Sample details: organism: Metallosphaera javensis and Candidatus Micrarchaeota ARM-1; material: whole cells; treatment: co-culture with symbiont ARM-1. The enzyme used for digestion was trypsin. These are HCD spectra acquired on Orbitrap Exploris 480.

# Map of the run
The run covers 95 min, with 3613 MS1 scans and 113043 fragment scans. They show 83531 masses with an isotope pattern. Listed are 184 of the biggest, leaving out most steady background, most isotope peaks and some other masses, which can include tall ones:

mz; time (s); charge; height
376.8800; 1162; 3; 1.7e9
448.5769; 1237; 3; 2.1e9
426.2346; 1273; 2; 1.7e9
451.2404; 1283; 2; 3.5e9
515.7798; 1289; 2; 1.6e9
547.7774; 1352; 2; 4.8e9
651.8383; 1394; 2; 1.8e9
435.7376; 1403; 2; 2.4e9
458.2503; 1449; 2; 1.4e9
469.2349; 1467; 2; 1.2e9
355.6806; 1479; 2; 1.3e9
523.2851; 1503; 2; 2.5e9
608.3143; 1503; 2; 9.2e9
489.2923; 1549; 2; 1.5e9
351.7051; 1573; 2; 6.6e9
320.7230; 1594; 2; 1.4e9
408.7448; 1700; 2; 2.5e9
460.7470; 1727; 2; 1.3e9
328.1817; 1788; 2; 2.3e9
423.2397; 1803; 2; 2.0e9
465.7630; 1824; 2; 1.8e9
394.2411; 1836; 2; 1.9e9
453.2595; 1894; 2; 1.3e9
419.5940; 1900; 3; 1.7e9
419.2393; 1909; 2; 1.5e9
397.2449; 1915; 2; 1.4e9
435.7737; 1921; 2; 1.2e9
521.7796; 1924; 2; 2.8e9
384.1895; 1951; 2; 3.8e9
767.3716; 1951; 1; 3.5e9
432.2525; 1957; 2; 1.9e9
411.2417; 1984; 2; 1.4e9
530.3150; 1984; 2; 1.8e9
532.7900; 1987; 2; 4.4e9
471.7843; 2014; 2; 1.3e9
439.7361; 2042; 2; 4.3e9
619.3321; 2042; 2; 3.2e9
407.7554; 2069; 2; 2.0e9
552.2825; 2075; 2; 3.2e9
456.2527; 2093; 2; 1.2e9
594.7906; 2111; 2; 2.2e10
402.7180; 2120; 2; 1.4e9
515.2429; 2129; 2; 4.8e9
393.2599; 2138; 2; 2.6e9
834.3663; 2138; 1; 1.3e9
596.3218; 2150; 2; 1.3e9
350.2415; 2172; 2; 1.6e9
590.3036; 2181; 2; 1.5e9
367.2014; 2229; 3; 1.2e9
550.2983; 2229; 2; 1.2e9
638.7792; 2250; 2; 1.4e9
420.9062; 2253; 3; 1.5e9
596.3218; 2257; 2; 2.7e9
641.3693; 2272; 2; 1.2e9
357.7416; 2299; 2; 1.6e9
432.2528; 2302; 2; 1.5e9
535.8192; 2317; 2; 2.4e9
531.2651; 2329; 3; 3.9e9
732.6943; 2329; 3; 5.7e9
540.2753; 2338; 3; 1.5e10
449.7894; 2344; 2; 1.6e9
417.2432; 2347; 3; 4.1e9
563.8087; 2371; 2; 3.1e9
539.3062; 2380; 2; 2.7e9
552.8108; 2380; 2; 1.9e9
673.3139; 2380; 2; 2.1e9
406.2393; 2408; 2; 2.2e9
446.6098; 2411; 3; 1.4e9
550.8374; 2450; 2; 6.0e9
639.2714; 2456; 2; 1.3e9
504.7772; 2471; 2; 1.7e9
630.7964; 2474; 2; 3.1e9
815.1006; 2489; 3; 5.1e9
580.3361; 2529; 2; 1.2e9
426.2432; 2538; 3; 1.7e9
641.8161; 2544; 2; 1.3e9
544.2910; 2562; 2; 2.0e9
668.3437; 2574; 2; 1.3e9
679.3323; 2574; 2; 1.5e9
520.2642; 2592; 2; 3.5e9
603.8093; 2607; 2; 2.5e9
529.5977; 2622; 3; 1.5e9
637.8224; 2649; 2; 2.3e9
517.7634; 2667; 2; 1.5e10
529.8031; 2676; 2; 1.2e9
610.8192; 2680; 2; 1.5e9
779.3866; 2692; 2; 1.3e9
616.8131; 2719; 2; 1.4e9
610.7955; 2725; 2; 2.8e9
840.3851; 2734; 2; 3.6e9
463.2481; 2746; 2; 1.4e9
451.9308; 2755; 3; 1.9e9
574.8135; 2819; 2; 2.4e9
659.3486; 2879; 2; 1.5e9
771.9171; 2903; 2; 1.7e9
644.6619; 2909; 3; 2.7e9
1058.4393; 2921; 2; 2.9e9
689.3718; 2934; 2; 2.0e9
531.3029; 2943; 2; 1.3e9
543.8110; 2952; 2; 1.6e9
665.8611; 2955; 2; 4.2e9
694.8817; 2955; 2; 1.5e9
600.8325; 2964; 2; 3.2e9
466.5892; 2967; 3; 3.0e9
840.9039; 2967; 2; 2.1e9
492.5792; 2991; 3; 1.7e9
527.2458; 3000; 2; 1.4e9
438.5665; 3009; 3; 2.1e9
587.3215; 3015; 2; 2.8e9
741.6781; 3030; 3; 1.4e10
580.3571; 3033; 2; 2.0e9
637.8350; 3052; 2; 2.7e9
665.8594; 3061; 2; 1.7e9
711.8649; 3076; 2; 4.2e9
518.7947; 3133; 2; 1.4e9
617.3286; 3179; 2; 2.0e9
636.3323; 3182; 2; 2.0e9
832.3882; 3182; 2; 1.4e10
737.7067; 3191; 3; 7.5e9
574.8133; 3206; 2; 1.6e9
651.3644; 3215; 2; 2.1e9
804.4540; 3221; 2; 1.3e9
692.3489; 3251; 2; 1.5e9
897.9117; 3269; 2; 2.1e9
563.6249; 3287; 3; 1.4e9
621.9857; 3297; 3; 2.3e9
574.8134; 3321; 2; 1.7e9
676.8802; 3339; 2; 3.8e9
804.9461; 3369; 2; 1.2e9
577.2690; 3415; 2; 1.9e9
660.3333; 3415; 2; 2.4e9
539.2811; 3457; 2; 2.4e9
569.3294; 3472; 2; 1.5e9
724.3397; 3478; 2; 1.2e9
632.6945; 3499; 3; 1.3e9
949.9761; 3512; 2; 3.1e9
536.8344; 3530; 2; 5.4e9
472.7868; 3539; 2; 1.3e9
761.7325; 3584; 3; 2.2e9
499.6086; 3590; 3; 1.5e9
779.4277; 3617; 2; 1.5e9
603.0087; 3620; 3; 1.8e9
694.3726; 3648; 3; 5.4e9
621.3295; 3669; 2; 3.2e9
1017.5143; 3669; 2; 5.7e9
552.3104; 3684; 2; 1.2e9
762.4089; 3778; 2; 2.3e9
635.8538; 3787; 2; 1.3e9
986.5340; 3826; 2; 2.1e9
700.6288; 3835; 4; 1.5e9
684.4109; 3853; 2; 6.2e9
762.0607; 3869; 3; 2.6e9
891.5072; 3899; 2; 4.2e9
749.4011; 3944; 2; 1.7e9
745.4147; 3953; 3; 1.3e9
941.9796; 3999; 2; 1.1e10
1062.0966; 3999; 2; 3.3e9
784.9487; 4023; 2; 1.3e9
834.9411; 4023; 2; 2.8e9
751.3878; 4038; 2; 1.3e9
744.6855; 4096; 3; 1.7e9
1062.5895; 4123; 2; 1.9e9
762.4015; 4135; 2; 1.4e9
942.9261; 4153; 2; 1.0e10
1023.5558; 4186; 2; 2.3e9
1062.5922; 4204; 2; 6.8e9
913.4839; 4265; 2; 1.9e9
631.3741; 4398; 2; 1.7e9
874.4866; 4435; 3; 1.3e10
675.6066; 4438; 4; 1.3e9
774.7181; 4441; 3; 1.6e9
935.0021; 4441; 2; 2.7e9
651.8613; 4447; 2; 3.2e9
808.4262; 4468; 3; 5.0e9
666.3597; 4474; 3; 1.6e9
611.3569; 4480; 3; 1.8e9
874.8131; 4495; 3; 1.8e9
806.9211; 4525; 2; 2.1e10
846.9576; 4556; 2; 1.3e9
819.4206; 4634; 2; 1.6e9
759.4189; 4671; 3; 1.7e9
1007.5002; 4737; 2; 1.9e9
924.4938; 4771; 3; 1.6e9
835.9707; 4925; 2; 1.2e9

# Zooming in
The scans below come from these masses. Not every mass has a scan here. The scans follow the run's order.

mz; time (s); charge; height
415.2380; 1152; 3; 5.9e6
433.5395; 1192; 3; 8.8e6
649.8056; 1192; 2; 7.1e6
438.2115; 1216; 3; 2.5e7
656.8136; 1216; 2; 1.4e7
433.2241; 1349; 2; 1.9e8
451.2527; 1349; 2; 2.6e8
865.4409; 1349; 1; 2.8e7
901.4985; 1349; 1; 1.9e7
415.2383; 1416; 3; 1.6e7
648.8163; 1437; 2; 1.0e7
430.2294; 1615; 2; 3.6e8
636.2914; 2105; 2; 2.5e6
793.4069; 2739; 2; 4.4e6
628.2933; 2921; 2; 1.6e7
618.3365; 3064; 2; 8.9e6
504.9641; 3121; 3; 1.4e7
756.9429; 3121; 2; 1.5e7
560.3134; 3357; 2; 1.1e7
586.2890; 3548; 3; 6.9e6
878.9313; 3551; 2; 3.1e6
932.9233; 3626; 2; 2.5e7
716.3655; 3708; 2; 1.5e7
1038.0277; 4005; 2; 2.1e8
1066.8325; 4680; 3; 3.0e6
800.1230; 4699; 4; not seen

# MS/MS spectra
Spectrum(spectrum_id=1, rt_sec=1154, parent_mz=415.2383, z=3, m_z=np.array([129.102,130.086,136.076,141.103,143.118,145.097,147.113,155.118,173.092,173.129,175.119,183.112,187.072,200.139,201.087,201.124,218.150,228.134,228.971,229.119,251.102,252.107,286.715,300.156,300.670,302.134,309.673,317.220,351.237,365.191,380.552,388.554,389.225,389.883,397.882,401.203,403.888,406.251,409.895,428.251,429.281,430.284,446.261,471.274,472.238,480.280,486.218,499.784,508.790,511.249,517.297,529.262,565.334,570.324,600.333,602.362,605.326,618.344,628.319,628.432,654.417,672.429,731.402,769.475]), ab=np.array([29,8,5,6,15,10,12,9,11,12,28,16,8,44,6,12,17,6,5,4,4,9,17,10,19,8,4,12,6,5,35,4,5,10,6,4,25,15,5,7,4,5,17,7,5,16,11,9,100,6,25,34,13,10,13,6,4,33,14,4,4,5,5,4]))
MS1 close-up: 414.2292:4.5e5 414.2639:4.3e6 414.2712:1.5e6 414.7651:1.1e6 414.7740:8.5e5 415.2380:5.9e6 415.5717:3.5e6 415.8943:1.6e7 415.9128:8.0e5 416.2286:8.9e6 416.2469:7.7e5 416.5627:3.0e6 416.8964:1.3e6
Matches: {"K[Methyl]EEQIEVRAK": "35%"}
Explained peaks:
129.102: y(1)-H2O
130.086: y(1)-NH3
147.113: y(1)
200.139: y(2)-H2O
201.124: y(2)-NH3
218.150: y(2)
401.203: b(3)
511.249: b(4)-H2O
529.262: b(4)
602.362: y(5)

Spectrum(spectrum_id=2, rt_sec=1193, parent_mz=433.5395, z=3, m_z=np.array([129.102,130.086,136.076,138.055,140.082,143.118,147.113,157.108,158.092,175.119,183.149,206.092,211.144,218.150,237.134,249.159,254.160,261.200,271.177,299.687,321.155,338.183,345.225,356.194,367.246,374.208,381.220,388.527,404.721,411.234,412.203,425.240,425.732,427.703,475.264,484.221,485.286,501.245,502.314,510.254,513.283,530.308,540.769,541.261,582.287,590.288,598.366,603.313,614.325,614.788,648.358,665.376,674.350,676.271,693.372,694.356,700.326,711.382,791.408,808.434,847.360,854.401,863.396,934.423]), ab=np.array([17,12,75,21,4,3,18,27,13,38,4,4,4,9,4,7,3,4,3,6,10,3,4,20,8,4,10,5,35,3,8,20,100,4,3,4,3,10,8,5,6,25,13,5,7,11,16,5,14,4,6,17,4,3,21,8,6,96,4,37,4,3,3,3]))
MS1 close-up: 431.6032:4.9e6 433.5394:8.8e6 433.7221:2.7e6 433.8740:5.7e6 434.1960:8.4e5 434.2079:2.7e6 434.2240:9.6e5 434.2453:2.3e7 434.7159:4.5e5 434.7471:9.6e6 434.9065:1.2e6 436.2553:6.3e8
Matches: {"AM[Oxidation]GRDEIEYAK": "99%"}
Explained peaks:
129.102: y(1)-H2O
130.086: y(1)-NH3
136.076: Imm-Y
147.113: y(1)
218.150: y(2)
510.254: y(4)
540.769: y(9)++
676.271: b(6)
854.401: b(8)-CH4SO

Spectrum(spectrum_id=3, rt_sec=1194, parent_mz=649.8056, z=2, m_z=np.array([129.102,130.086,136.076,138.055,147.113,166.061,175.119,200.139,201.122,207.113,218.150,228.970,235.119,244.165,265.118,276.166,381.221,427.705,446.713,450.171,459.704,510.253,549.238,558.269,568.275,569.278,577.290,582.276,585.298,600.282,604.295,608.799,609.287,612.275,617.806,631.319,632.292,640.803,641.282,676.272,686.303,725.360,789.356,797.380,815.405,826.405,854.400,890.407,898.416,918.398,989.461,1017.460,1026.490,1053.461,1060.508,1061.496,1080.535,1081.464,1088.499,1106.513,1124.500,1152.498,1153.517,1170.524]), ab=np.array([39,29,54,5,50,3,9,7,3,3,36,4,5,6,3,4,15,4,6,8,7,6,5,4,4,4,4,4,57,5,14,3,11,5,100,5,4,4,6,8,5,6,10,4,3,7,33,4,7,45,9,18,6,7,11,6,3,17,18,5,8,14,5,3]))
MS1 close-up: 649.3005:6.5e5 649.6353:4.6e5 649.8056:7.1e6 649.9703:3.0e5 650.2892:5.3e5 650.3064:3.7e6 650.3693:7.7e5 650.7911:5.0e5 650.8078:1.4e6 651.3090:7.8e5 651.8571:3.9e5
The same neutral mass as scan 2, at another charge and at about the same time. Shared peaks include that scan's b(6), y(1), y(2) and y(4).
Matches: {"AM[Oxidation]GRDEIEYAK": "99%"}
Explained peaks:
129.102: y(1)-H2O
130.086: y(1)-NH3
136.076: Imm-Y
147.113: y(1)
200.139: y(2)-H2O
201.122: y(2)-NH3
218.150: y(2)
459.704: b(8)++
510.253: y(4)
612.275: b(6)-CH4SO
617.806: prec-CH4SO++
640.803: prec-H2O++
676.272: b(6)
725.360: b(7)-CH4SO
789.356: b(7)
854.400: b(8)-CH4SO
890.407: a(8)
918.398: b(8)
1017.460: b(9)-CH4SO
1053.461: a(9)
1080.535: y(9)
1081.464: b(9)
1088.499: b(10)-CH4SO
1124.500: a(10)
1152.498: b(10)

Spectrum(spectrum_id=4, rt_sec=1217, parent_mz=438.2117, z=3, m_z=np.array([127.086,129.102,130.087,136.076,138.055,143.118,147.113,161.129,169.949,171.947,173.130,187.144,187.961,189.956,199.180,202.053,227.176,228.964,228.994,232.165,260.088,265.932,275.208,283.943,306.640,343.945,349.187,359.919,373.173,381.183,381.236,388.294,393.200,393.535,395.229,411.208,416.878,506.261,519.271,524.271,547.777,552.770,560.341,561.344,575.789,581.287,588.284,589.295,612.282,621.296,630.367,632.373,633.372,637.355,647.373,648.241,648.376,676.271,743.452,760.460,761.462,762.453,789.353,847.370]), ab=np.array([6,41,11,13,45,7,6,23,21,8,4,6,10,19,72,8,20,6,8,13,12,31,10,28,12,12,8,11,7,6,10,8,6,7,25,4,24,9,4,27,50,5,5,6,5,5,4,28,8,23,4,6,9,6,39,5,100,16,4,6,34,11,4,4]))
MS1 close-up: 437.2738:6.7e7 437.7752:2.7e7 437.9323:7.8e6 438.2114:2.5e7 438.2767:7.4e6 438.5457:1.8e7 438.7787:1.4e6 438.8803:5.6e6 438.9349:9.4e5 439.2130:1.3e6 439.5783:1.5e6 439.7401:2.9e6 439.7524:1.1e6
Matches: unassigned

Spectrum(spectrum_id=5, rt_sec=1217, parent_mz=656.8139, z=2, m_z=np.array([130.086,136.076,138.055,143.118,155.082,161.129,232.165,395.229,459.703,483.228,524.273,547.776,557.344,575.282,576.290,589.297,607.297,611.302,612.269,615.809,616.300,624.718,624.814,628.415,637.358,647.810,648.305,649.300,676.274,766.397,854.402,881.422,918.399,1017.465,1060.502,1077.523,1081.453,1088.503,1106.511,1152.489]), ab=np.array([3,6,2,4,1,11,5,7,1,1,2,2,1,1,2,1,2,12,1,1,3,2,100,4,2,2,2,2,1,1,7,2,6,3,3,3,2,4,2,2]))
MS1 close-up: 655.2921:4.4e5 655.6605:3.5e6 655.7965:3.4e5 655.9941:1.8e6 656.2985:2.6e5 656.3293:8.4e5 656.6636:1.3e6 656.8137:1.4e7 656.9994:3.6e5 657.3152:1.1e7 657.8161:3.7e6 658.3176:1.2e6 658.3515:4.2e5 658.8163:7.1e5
Matches: unknown

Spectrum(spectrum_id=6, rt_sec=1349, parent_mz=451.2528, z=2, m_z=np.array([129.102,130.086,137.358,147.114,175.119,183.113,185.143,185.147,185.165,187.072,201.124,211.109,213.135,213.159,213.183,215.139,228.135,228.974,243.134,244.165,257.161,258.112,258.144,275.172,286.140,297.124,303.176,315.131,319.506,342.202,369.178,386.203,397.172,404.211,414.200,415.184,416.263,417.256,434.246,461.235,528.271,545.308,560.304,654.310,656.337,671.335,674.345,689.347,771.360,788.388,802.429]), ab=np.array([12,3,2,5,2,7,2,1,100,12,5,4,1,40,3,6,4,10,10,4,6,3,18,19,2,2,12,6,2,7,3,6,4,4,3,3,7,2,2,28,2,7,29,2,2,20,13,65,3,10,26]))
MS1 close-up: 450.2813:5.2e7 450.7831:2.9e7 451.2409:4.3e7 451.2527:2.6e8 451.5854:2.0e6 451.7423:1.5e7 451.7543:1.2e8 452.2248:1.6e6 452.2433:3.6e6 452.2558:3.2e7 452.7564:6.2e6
Matches: {"VLEVGEQK": "99%"}
Explained peaks:
129.102: y(1)-H2O
130.086: y(1)-NH3
147.114: y(1)
185.165: a(2)
187.072: internal GE
213.159: b(2)
215.139: internal LE-CO
243.134: internal LE
257.161: y(2)-H2O
258.144: y(2)-NH3
275.172: y(2)
286.140: internal EVG
315.131: internal GEQ
342.202: b(3)
386.203: y(3)-H2O
404.211: y(3)
414.200: internal VGEQ
415.184: internal EVGE
461.235: y(4)
560.304: y(5)
671.335: y(6)-H2O
689.347: y(6)
802.429: y(7)

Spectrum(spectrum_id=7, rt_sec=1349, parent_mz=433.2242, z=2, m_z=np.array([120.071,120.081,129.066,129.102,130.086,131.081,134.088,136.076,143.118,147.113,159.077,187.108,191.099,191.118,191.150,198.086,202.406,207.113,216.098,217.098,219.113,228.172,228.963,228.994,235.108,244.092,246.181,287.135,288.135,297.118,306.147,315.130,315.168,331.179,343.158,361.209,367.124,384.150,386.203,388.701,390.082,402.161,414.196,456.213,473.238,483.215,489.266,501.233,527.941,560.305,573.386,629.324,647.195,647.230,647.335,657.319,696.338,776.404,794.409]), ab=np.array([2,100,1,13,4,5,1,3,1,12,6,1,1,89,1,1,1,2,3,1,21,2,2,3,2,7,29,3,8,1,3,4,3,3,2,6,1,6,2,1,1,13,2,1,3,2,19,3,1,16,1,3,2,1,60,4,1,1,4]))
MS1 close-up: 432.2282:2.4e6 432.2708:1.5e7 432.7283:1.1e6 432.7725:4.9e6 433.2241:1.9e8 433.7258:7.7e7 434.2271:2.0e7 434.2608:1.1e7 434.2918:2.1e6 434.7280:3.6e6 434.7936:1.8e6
Matches: {"AFSAGADVK": "99%"}
Explained peaks:
120.081: Imm-F
129.066: internal AG
129.102: y(1)-H2O
130.086: y(1)-NH3
131.081: internal SA-CO
147.113: y(1)
159.077: internal SA
191.118: a(2)
198.086: internal SAG-H2O
207.113: internal FS-CO
216.098: internal SAG
217.098: internal FS-H2O
219.113: b(2)
228.172: y(2)-H2O
235.108: internal FS
244.092: internal GAD
246.181: y(2)
287.135: internal SAGA
288.135: b(3)-H2O
306.147: b(3)
315.130: internal AGAD
315.168: y(7)-H2O++
361.209: y(3)
388.701: y(8)-H2O++
489.266: y(5)
560.305: y(6)
629.324: y(7)-H2O
647.335: y(7)
794.409: y(8)

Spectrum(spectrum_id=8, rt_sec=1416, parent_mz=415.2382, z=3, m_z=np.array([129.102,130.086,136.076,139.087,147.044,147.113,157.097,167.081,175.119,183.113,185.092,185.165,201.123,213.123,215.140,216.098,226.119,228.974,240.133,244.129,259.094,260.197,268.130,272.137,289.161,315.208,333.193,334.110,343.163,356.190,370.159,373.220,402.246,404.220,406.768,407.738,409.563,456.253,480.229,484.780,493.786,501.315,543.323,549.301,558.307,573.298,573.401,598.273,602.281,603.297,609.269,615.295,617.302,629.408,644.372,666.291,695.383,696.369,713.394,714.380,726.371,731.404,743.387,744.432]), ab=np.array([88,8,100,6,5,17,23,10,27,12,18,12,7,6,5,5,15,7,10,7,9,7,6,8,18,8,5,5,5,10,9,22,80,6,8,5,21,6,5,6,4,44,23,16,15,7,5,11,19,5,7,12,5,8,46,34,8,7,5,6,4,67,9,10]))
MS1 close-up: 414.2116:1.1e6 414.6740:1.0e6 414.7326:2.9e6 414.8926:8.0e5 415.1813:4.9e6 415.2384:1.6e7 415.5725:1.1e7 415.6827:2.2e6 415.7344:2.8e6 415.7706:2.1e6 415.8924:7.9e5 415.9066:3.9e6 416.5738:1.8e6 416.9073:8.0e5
Matches: {"KEEQIE[Methyl]VRAK": "20%", "KEEQIEVR[Methyl]AK": "15%"}
Same sequence; the site is what is uncertain.
Explained peaks (first sequence):
129.102: y(1)-H2O
130.086: y(1)-NH3
147.113: y(1)
185.092: b(3)-H2O++
201.123: y(2)-NH3
240.133: b(2)-H2O
370.159: b(3)-NH3
409.563: prec-NH3+++
484.780: y(8)-H2O++
493.786: y(8)++
549.301: b(9)++
558.307: y(9)++

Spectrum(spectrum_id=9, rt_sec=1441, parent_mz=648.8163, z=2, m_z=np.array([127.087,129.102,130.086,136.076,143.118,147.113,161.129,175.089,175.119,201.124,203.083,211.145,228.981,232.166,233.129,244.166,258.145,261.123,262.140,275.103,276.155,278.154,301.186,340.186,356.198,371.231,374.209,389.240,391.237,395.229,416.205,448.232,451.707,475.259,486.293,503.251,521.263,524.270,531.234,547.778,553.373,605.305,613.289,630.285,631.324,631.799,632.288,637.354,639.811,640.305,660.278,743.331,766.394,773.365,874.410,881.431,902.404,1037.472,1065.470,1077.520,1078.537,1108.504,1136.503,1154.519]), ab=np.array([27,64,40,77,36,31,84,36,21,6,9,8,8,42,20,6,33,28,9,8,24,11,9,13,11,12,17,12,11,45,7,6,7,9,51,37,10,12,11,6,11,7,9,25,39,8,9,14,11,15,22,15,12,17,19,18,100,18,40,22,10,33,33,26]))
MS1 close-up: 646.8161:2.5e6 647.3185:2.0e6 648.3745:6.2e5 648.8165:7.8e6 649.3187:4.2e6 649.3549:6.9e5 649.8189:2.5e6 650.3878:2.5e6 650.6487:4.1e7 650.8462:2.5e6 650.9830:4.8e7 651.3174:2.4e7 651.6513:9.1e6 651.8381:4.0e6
Matches: not identified

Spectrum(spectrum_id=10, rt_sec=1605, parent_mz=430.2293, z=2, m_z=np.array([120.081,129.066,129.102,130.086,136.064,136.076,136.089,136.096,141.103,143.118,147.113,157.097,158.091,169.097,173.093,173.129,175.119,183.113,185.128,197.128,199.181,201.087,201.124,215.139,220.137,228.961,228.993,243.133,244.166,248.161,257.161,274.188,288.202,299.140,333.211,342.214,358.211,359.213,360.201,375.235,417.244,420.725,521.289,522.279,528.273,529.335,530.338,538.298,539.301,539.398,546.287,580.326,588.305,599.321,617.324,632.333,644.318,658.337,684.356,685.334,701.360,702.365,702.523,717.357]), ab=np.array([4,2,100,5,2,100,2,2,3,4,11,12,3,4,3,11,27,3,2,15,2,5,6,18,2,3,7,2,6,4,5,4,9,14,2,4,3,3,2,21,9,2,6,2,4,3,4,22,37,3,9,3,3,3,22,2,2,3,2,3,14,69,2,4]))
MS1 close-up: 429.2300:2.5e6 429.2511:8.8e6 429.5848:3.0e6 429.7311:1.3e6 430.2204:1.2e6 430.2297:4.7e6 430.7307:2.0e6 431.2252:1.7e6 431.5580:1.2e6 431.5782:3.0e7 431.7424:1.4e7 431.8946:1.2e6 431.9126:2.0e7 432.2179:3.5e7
Matches: {"ELAEEIR": "90%"}
Explained peaks:
158.091: y(1)-NH3
175.119: y(1)
215.139: a(2)
243.133: b(2)
288.202: y(2)
417.244: y(3)
528.273: y(4)-H2O
546.287: y(4)
617.324: y(5)
685.334: b(6)

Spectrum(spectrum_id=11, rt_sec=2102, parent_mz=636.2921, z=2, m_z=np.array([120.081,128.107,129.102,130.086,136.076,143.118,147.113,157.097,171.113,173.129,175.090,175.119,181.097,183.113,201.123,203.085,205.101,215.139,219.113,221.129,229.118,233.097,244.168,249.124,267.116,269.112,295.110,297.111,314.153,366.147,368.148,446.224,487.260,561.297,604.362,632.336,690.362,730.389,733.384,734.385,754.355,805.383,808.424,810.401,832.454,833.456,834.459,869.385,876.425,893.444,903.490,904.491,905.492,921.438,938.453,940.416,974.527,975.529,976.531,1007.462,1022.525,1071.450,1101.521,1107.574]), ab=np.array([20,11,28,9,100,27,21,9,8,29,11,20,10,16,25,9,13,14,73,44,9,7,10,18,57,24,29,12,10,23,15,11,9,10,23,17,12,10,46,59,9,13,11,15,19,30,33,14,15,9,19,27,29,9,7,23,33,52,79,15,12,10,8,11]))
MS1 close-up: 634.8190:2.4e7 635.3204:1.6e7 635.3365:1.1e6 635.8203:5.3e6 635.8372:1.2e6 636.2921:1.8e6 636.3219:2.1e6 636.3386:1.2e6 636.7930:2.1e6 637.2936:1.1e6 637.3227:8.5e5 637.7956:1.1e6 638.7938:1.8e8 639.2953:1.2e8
Matches: {"VTMADFQNAM[Oxidation]K": "90%"}
Explained peaks:
120.081: Imm-F
129.102: y(1)-H2O
130.086: y(1)-NH3
147.113: y(1)
173.129: a(2)
183.113: b(2)-H2O
201.123: b(2)
314.153: b(3)-H2O
754.355: y(6)
805.383: y(7)-CH4SO
869.385: y(7)
876.425: y(8)-CH4SO
940.416: y(8)
1007.462: y(9)-CH4SO
1071.450: y(9)

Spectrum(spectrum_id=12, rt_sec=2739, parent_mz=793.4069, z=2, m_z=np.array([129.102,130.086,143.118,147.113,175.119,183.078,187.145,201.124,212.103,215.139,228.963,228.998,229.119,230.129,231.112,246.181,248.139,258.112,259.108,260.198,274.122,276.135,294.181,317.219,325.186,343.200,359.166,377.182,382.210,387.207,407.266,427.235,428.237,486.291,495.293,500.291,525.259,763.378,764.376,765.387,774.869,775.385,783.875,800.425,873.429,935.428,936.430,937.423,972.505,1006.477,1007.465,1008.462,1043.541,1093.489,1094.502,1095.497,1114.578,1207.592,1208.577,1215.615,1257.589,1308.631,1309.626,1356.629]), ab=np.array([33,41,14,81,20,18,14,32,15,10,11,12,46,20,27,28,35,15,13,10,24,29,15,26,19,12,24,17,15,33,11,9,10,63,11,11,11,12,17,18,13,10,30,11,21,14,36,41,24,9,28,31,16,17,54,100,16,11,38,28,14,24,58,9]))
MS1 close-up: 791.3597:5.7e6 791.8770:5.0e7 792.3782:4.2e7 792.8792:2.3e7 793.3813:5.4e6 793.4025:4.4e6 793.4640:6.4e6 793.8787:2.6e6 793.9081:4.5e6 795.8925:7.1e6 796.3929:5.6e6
Matches: {"EAGITAAVSNADPELK": "99%"}
Explained peaks:
129.102: y(1)-H2O
130.086: y(1)-NH3
147.113: y(1)
183.078: b(2)-H2O
258.112: b(3)
260.198: y(2)
343.200: internal AGIT
486.291: y(4)
525.259: b(6)-H2O
800.425: b(9)
873.429: y(8)
972.505: y(9)
1043.541: y(10)
1114.578: y(11)
1215.615: y(12)
1308.631: b(14)-H2O

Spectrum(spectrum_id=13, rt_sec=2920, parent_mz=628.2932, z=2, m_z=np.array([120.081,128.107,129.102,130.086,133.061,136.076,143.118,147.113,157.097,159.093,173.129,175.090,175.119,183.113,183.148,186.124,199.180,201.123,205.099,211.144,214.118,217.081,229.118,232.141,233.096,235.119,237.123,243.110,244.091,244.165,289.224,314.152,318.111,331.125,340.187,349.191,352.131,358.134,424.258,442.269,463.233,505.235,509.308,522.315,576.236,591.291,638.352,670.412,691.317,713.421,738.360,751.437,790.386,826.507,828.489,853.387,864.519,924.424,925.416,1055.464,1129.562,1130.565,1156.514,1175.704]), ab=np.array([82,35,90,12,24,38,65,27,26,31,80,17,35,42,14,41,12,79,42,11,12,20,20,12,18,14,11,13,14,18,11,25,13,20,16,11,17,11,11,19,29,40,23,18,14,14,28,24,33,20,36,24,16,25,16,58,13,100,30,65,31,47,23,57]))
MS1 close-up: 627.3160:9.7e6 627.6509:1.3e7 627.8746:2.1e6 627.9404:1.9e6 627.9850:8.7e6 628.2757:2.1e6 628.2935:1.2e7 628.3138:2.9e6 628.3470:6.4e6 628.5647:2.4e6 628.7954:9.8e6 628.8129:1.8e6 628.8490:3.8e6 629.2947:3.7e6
Against scan 11, this peptide measures about 16.00 Da lighter. Recurring here: that scan's b(2) and y(1). Moved by the same mass: scan 11's y(6) to 738.360, y(7) to 853.387, y(8) to 924.424, y(9) to 1055.464.
Matches: {"VTMADFQNAMK": "99%"}
Explained peaks:
120.081: Imm-F
129.102: y(1)-H2O
130.086: y(1)-NH3
147.113: y(1)
173.129: a(2)
183.113: b(2)-H2O
201.123: b(2)
314.152: b(3)-H2O
318.111: internal MAD
349.191: y(3)
463.233: y(4)
591.291: y(5)
738.360: y(6)
853.387: y(7)
924.424: y(8)
1055.464: y(9)
1156.514: y(10)

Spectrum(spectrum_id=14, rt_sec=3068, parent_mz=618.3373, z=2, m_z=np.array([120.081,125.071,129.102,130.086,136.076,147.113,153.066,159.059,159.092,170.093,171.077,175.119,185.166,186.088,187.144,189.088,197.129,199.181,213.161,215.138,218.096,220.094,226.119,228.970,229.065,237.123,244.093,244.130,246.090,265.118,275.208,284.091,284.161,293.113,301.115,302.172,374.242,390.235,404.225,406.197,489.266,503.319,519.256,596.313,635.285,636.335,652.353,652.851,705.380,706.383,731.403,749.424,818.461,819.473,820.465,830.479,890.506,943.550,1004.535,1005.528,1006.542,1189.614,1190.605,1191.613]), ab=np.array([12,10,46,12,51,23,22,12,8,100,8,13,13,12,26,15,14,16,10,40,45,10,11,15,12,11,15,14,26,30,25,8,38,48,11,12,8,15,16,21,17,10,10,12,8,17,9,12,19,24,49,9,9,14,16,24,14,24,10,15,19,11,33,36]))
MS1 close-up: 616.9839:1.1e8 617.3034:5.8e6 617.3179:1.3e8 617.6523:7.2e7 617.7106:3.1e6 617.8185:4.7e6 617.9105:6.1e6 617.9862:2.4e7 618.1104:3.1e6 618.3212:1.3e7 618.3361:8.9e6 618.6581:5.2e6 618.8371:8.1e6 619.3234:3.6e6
Matches: {"YELVIVDTAGR": "85%"}
Explained peaks:
136.076: Imm-Y
175.119: y(1)
265.118: a(2)
293.113: b(2)
404.225: y(4)
406.197: b(3)
519.256: y(5)
731.403: y(7)
830.479: y(8)
943.550: y(9)
1004.535: b(9)

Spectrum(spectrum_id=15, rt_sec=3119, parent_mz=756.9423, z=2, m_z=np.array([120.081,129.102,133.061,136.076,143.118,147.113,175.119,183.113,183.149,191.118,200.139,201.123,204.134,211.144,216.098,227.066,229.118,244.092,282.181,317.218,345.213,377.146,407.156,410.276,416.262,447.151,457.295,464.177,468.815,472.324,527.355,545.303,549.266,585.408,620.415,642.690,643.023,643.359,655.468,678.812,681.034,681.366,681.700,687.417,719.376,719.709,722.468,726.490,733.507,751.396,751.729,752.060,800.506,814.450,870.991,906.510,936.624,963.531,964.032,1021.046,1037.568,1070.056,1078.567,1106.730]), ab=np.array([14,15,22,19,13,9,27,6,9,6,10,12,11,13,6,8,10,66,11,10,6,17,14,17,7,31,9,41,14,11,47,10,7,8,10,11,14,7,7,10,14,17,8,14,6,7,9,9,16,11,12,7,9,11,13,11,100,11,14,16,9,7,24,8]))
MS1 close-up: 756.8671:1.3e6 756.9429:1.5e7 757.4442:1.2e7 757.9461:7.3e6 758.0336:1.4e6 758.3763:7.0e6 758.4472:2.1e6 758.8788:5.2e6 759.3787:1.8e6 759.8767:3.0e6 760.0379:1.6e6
Matches: {"DQYGIPLAKPIIGK": "99%"}
Explained peaks:
129.102: y(1)-H2O
136.076: Imm-Y
147.113: y(1)
183.149: internal IP-CO
200.139: internal AK
204.134: y(2)
211.144: internal IP
216.098: a(2)
227.066: b(2)-NH3
244.092: b(2)
282.181: internal PLA
317.218: y(3)
407.156: b(3)
410.276: internal PLAK
447.151: b(4)-NH3
464.177: b(4)
468.815: y(9)++
527.355: y(5)
620.415: internal PLAKPI
726.490: y(7)
936.624: y(9)
1106.730: y(11)

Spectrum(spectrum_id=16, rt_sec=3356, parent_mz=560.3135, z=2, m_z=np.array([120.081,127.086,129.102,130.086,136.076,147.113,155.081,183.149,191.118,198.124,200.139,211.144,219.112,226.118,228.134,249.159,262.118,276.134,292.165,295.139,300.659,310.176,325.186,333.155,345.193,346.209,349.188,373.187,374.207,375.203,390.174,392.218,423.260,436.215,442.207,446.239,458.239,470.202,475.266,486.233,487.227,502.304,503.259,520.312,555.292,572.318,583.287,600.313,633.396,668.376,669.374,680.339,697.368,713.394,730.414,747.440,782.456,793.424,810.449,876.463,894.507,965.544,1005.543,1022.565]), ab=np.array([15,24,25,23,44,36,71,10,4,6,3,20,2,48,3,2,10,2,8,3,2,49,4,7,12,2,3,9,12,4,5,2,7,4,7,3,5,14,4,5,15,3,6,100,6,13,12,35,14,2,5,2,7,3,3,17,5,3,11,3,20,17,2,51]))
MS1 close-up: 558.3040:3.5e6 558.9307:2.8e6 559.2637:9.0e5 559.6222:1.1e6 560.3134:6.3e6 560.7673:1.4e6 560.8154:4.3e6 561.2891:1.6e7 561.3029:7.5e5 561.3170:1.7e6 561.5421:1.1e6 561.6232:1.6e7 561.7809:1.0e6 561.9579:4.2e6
Matches: {"PGAFNLPLYK": "99%"}
Explained peaks:
120.081: Imm-F
127.086: a(2)
129.102: y(1)-H2O
130.086: y(1)-NH3
136.076: Imm-Y
147.113: y(1)
155.081: b(2)
183.149: internal LP-CO
191.118: internal AF-CO
198.124: a(3)
200.139: internal NL-CO
211.144: internal LP
219.112: internal AF
226.118: b(3)
228.134: internal NL
262.118: internal FN
276.134: internal GAF
292.165: y(2)-H2O
310.176: y(2)
325.186: internal NLP
333.155: internal AFN
345.193: a(4)
373.187: b(4)
374.207: internal PLY
375.203: internal FNL
390.174: internal GAFN
423.260: y(3)
446.239: internal AFNL
470.202: b(5)-NH3
487.227: b(5)
502.304: y(4)-H2O
520.312: y(4)
572.318: a(6)
583.287: b(6)-NH3
600.313: b(6)
633.396: y(5)
669.374: a(7)
680.339: b(7)-NH3
697.368: b(7)
730.414: y(6)-NH3
747.440: y(6)
782.456: a(8)
793.424: b(8)-NH3
810.449: b(8)
894.507: y(7)
965.544: y(8)
1005.543: y(9)-NH3
1022.565: y(9)

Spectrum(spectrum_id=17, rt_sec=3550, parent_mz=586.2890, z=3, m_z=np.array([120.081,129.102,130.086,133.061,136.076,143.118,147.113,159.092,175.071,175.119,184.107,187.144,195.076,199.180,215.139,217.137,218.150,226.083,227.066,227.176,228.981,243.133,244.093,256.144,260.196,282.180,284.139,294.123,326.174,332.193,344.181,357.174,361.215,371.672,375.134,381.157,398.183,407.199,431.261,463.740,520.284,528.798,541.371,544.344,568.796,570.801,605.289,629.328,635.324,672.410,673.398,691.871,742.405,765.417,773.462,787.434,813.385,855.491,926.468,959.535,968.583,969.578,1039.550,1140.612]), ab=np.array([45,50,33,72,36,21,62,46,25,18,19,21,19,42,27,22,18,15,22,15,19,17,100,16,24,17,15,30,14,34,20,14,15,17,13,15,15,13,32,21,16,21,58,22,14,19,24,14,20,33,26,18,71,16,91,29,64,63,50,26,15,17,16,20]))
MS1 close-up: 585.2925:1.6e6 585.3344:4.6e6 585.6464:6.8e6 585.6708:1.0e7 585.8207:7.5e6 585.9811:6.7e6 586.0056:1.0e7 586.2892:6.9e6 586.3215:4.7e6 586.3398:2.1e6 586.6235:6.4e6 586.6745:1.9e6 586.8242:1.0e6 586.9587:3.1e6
Matches: {"DQMLETILAHEDVSR": "99%"}
Explained peaks:
175.119: y(1)
226.083: b(2)-H2O
227.066: b(2)-NH3
244.093: b(2)
344.181: internal LET
361.215: y(3)
371.672: y(6)++
375.134: b(3)
407.199: y(7)++
463.740: y(8)++
520.284: y(9)++
570.801: y(10)++
605.289: y(5)
635.324: y(11)++
691.871: y(12)++
813.385: y(7)
926.468: y(8)
1039.550: y(9)
1140.612: y(10)

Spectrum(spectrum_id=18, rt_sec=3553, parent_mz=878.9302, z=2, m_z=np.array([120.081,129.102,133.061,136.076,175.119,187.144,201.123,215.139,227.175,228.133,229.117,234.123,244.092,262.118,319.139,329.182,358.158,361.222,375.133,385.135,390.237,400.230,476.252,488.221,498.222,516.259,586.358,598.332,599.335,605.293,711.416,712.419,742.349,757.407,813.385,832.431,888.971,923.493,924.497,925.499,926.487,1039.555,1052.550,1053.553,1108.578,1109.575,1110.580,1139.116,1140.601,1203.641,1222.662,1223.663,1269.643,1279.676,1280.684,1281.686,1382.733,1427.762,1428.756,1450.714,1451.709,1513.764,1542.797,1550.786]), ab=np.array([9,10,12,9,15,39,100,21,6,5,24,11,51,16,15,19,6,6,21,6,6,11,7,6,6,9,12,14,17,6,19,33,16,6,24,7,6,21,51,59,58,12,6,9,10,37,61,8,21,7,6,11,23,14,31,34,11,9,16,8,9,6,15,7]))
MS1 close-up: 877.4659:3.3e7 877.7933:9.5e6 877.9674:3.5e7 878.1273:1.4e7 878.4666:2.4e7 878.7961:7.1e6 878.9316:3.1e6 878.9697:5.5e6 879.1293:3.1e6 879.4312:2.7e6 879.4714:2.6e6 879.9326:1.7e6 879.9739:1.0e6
The same neutral mass as scan 17, in a different charge state and at about the same time. Shared peaks include scan 17's b(2), b(3), y(1), y(3), y(5), y(7), y(9) and y(10).
Matches: {"DQMLETILAHEDVSR": "99%"}
Explained peaks:
175.119: y(1)
244.092: b(2)
361.222: y(3)
375.133: b(3)
476.252: y(4)
488.221: b(4)
605.293: y(5)
742.349: y(6)
813.385: y(7)
1039.555: y(9)
1140.601: y(10)
1269.643: y(11)
1382.733: y(12)
1513.764: y(13)
Likely co-fragmented peptide: TINFGIGQPDLPTPQR (2+, m/z 877.47): b(2) 215.139, b(3) 329.182, y(3) 400.230, y(5) 598.332, y(6) 711.416, y(8) 923.493, y(10) 1108.578

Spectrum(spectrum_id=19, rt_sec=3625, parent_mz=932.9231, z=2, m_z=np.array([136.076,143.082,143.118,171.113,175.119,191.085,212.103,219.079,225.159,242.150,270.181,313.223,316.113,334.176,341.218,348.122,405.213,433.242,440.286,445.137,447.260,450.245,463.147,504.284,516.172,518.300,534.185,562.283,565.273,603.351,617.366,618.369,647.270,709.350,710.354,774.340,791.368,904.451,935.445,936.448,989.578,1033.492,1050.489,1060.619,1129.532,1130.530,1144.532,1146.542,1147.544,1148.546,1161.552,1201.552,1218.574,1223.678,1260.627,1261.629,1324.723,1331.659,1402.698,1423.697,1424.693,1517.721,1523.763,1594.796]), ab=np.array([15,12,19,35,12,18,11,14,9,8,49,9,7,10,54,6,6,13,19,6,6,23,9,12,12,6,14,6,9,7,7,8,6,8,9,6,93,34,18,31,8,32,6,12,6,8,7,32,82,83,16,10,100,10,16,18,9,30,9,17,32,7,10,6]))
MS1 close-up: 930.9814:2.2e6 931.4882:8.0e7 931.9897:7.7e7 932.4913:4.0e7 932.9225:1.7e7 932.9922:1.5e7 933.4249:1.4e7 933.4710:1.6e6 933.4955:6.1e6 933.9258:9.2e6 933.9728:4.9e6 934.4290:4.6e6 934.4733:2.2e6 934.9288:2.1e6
Matches: no peptide assigned

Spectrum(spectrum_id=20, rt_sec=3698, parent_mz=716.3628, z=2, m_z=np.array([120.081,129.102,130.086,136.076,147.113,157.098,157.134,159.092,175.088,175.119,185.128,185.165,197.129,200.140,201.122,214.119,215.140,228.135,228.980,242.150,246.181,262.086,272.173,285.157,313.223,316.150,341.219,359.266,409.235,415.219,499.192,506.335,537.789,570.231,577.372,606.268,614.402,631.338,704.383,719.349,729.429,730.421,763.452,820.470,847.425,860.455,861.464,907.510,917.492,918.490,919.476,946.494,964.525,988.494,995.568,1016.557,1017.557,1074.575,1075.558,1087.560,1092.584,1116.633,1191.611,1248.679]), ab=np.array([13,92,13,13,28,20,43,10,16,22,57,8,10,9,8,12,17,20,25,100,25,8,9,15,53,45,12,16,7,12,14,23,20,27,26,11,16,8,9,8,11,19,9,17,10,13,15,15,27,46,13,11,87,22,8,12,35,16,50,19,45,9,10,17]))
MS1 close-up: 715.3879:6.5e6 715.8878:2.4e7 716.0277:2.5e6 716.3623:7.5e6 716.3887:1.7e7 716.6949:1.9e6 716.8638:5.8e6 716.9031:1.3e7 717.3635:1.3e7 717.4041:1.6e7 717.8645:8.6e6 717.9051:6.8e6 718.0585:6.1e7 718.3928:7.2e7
Matches: no reliable match

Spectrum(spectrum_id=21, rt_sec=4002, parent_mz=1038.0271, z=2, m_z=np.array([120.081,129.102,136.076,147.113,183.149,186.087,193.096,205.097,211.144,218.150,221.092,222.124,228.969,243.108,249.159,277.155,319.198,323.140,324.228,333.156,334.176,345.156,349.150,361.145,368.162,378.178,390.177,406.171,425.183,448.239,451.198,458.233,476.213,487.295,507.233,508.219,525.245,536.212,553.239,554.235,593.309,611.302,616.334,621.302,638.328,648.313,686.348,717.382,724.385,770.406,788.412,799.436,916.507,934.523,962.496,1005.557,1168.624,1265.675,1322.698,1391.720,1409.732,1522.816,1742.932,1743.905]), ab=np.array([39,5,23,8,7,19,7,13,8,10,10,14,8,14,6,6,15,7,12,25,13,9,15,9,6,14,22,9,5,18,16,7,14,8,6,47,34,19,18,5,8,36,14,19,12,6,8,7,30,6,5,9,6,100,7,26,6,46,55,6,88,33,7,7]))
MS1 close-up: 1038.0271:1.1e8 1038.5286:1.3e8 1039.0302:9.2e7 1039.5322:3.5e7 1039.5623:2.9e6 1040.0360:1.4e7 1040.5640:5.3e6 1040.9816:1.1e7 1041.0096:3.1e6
Matches: {"FGQGYISGPYAPILYETAK": "99%"}
Explained peaks:
120.081: Imm-F
129.102: y(1)-H2O
136.076: Imm-Y
147.113: y(1)
183.149: internal PI-CO
186.087: internal GQ
193.096: internal GY-CO
205.097: b(2)
211.144: internal PI
218.150: y(2)
221.092: internal GY
243.108: internal GQG
249.159: internal YI-CO
277.155: internal YI
319.198: y(3)
324.228: internal PIL
333.156: b(3)
334.176: internal GYI
349.150: internal QGY
390.177: b(4)
406.171: internal GQGY
448.239: y(4)
525.245: a(5)
536.212: b(5)-NH3
553.239: b(5)
611.302: y(5)
616.334: internal PILYE
648.313: b(6)-H2O
717.382: internal PILYET
724.385: y(6)
916.507: y(8)-H2O
934.523: y(8)
1005.557: y(9)
1168.624: y(10)
1265.675: y(11)
1322.698: y(12)
1391.720: y(13)-H2O
1409.732: y(13)
1522.816: y(14)

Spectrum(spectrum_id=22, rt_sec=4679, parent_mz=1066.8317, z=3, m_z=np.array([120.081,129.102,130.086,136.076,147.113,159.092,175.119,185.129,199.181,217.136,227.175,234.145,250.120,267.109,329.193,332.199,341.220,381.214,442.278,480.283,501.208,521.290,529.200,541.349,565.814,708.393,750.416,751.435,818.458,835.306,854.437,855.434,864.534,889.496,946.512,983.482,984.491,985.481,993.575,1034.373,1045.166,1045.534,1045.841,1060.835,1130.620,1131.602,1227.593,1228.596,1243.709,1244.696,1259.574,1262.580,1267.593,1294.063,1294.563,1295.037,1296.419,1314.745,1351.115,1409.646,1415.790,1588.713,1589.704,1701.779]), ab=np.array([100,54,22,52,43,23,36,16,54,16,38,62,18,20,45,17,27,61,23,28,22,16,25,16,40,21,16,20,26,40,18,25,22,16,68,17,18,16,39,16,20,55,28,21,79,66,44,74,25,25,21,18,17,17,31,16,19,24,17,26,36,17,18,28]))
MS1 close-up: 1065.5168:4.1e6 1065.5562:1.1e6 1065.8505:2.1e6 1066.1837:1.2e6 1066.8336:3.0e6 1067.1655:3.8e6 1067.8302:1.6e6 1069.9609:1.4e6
Matches: {"FDEHMENDFDTSNALTSIHEIASIVFSK with an M+1 precursor": "90%"}
Explained peaks:
120.081: Imm-F
129.102: y(1)-H2O
130.086: y(1)-NH3
147.113: y(1)
234.145: y(2)
381.214: y(3)
480.283: y(4)
501.208: a(4)
529.200: b(4)
565.814: y(10)++
751.435: y(7)
1130.620: y(10)
1243.709: y(11)
1294.063: b(23)-H2O++
1294.563: b(23)-H2O++ isotope

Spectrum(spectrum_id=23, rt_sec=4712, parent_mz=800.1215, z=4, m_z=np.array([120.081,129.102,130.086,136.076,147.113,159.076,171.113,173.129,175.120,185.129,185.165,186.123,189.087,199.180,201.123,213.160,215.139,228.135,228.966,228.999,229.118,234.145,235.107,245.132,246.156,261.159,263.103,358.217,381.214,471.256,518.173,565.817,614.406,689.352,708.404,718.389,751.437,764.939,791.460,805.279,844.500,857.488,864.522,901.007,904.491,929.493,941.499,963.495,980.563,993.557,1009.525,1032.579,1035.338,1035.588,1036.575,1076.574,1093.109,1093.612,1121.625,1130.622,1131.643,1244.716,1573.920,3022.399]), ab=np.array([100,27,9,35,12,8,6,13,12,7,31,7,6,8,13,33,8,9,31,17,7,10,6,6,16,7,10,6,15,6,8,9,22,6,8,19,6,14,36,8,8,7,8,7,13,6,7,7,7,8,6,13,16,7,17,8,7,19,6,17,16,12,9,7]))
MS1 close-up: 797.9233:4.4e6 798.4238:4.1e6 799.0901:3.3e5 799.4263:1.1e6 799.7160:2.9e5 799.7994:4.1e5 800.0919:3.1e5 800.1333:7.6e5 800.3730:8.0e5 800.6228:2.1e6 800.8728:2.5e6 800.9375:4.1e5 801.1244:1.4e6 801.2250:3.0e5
Matches: {"FDEHMENDFDTSNALTSIHEIASIVFSK": "90%"}
Explained peaks:
120.081: Imm-F
129.102: y(1)-H2O
130.086: y(1)-NH3
147.113: y(1)
234.145: y(2)
235.107: a(2)
263.103: b(2)
381.214: y(3)
565.817: y(10)++
751.437: y(7)
864.522: y(8)
993.557: y(9)
1130.622: y(10)

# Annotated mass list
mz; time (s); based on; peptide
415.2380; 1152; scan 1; K[Methyl]EEQIEVRAK (only a guess)
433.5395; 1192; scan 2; AM[Oxidation]GRDEIEYAK
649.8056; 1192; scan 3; AM[Oxidation]GRDEIEYAK
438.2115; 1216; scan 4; unlabelled
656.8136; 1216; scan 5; unlabelled
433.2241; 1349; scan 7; AFSAGADVK
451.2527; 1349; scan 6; VLEVGEQK
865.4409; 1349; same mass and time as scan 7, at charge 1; AFSAGADVK
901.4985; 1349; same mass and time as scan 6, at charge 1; VLEVGEQK
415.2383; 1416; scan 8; KEEQIE[Methyl]VRAK (only a guess)
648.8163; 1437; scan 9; unlabelled
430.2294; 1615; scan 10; ELAEEIR
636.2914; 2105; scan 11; VTMADFQNAM[Oxidation]K
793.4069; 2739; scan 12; EAGITAAVSNADPELK
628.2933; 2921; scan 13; VTMADFQNAMK
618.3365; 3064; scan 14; YELVIVDTAGR
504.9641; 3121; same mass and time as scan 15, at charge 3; DQYGIPLAKPIIGK
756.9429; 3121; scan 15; DQYGIPLAKPIIGK
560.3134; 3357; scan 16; PGAFNLPLYK
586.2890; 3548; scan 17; DQMLETILAHEDVSR
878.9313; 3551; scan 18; DQMLETILAHEDVSR
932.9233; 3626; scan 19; unlabelled
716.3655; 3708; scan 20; unlabelled
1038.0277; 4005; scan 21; FGQGYISGPYAPILYETAK
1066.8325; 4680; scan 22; FDEHMENDFDTSNALTSIHEIASIVFSK with an M+1 precursor
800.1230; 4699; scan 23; FDEHMENDFDTSNALTSIHEIASIVFSK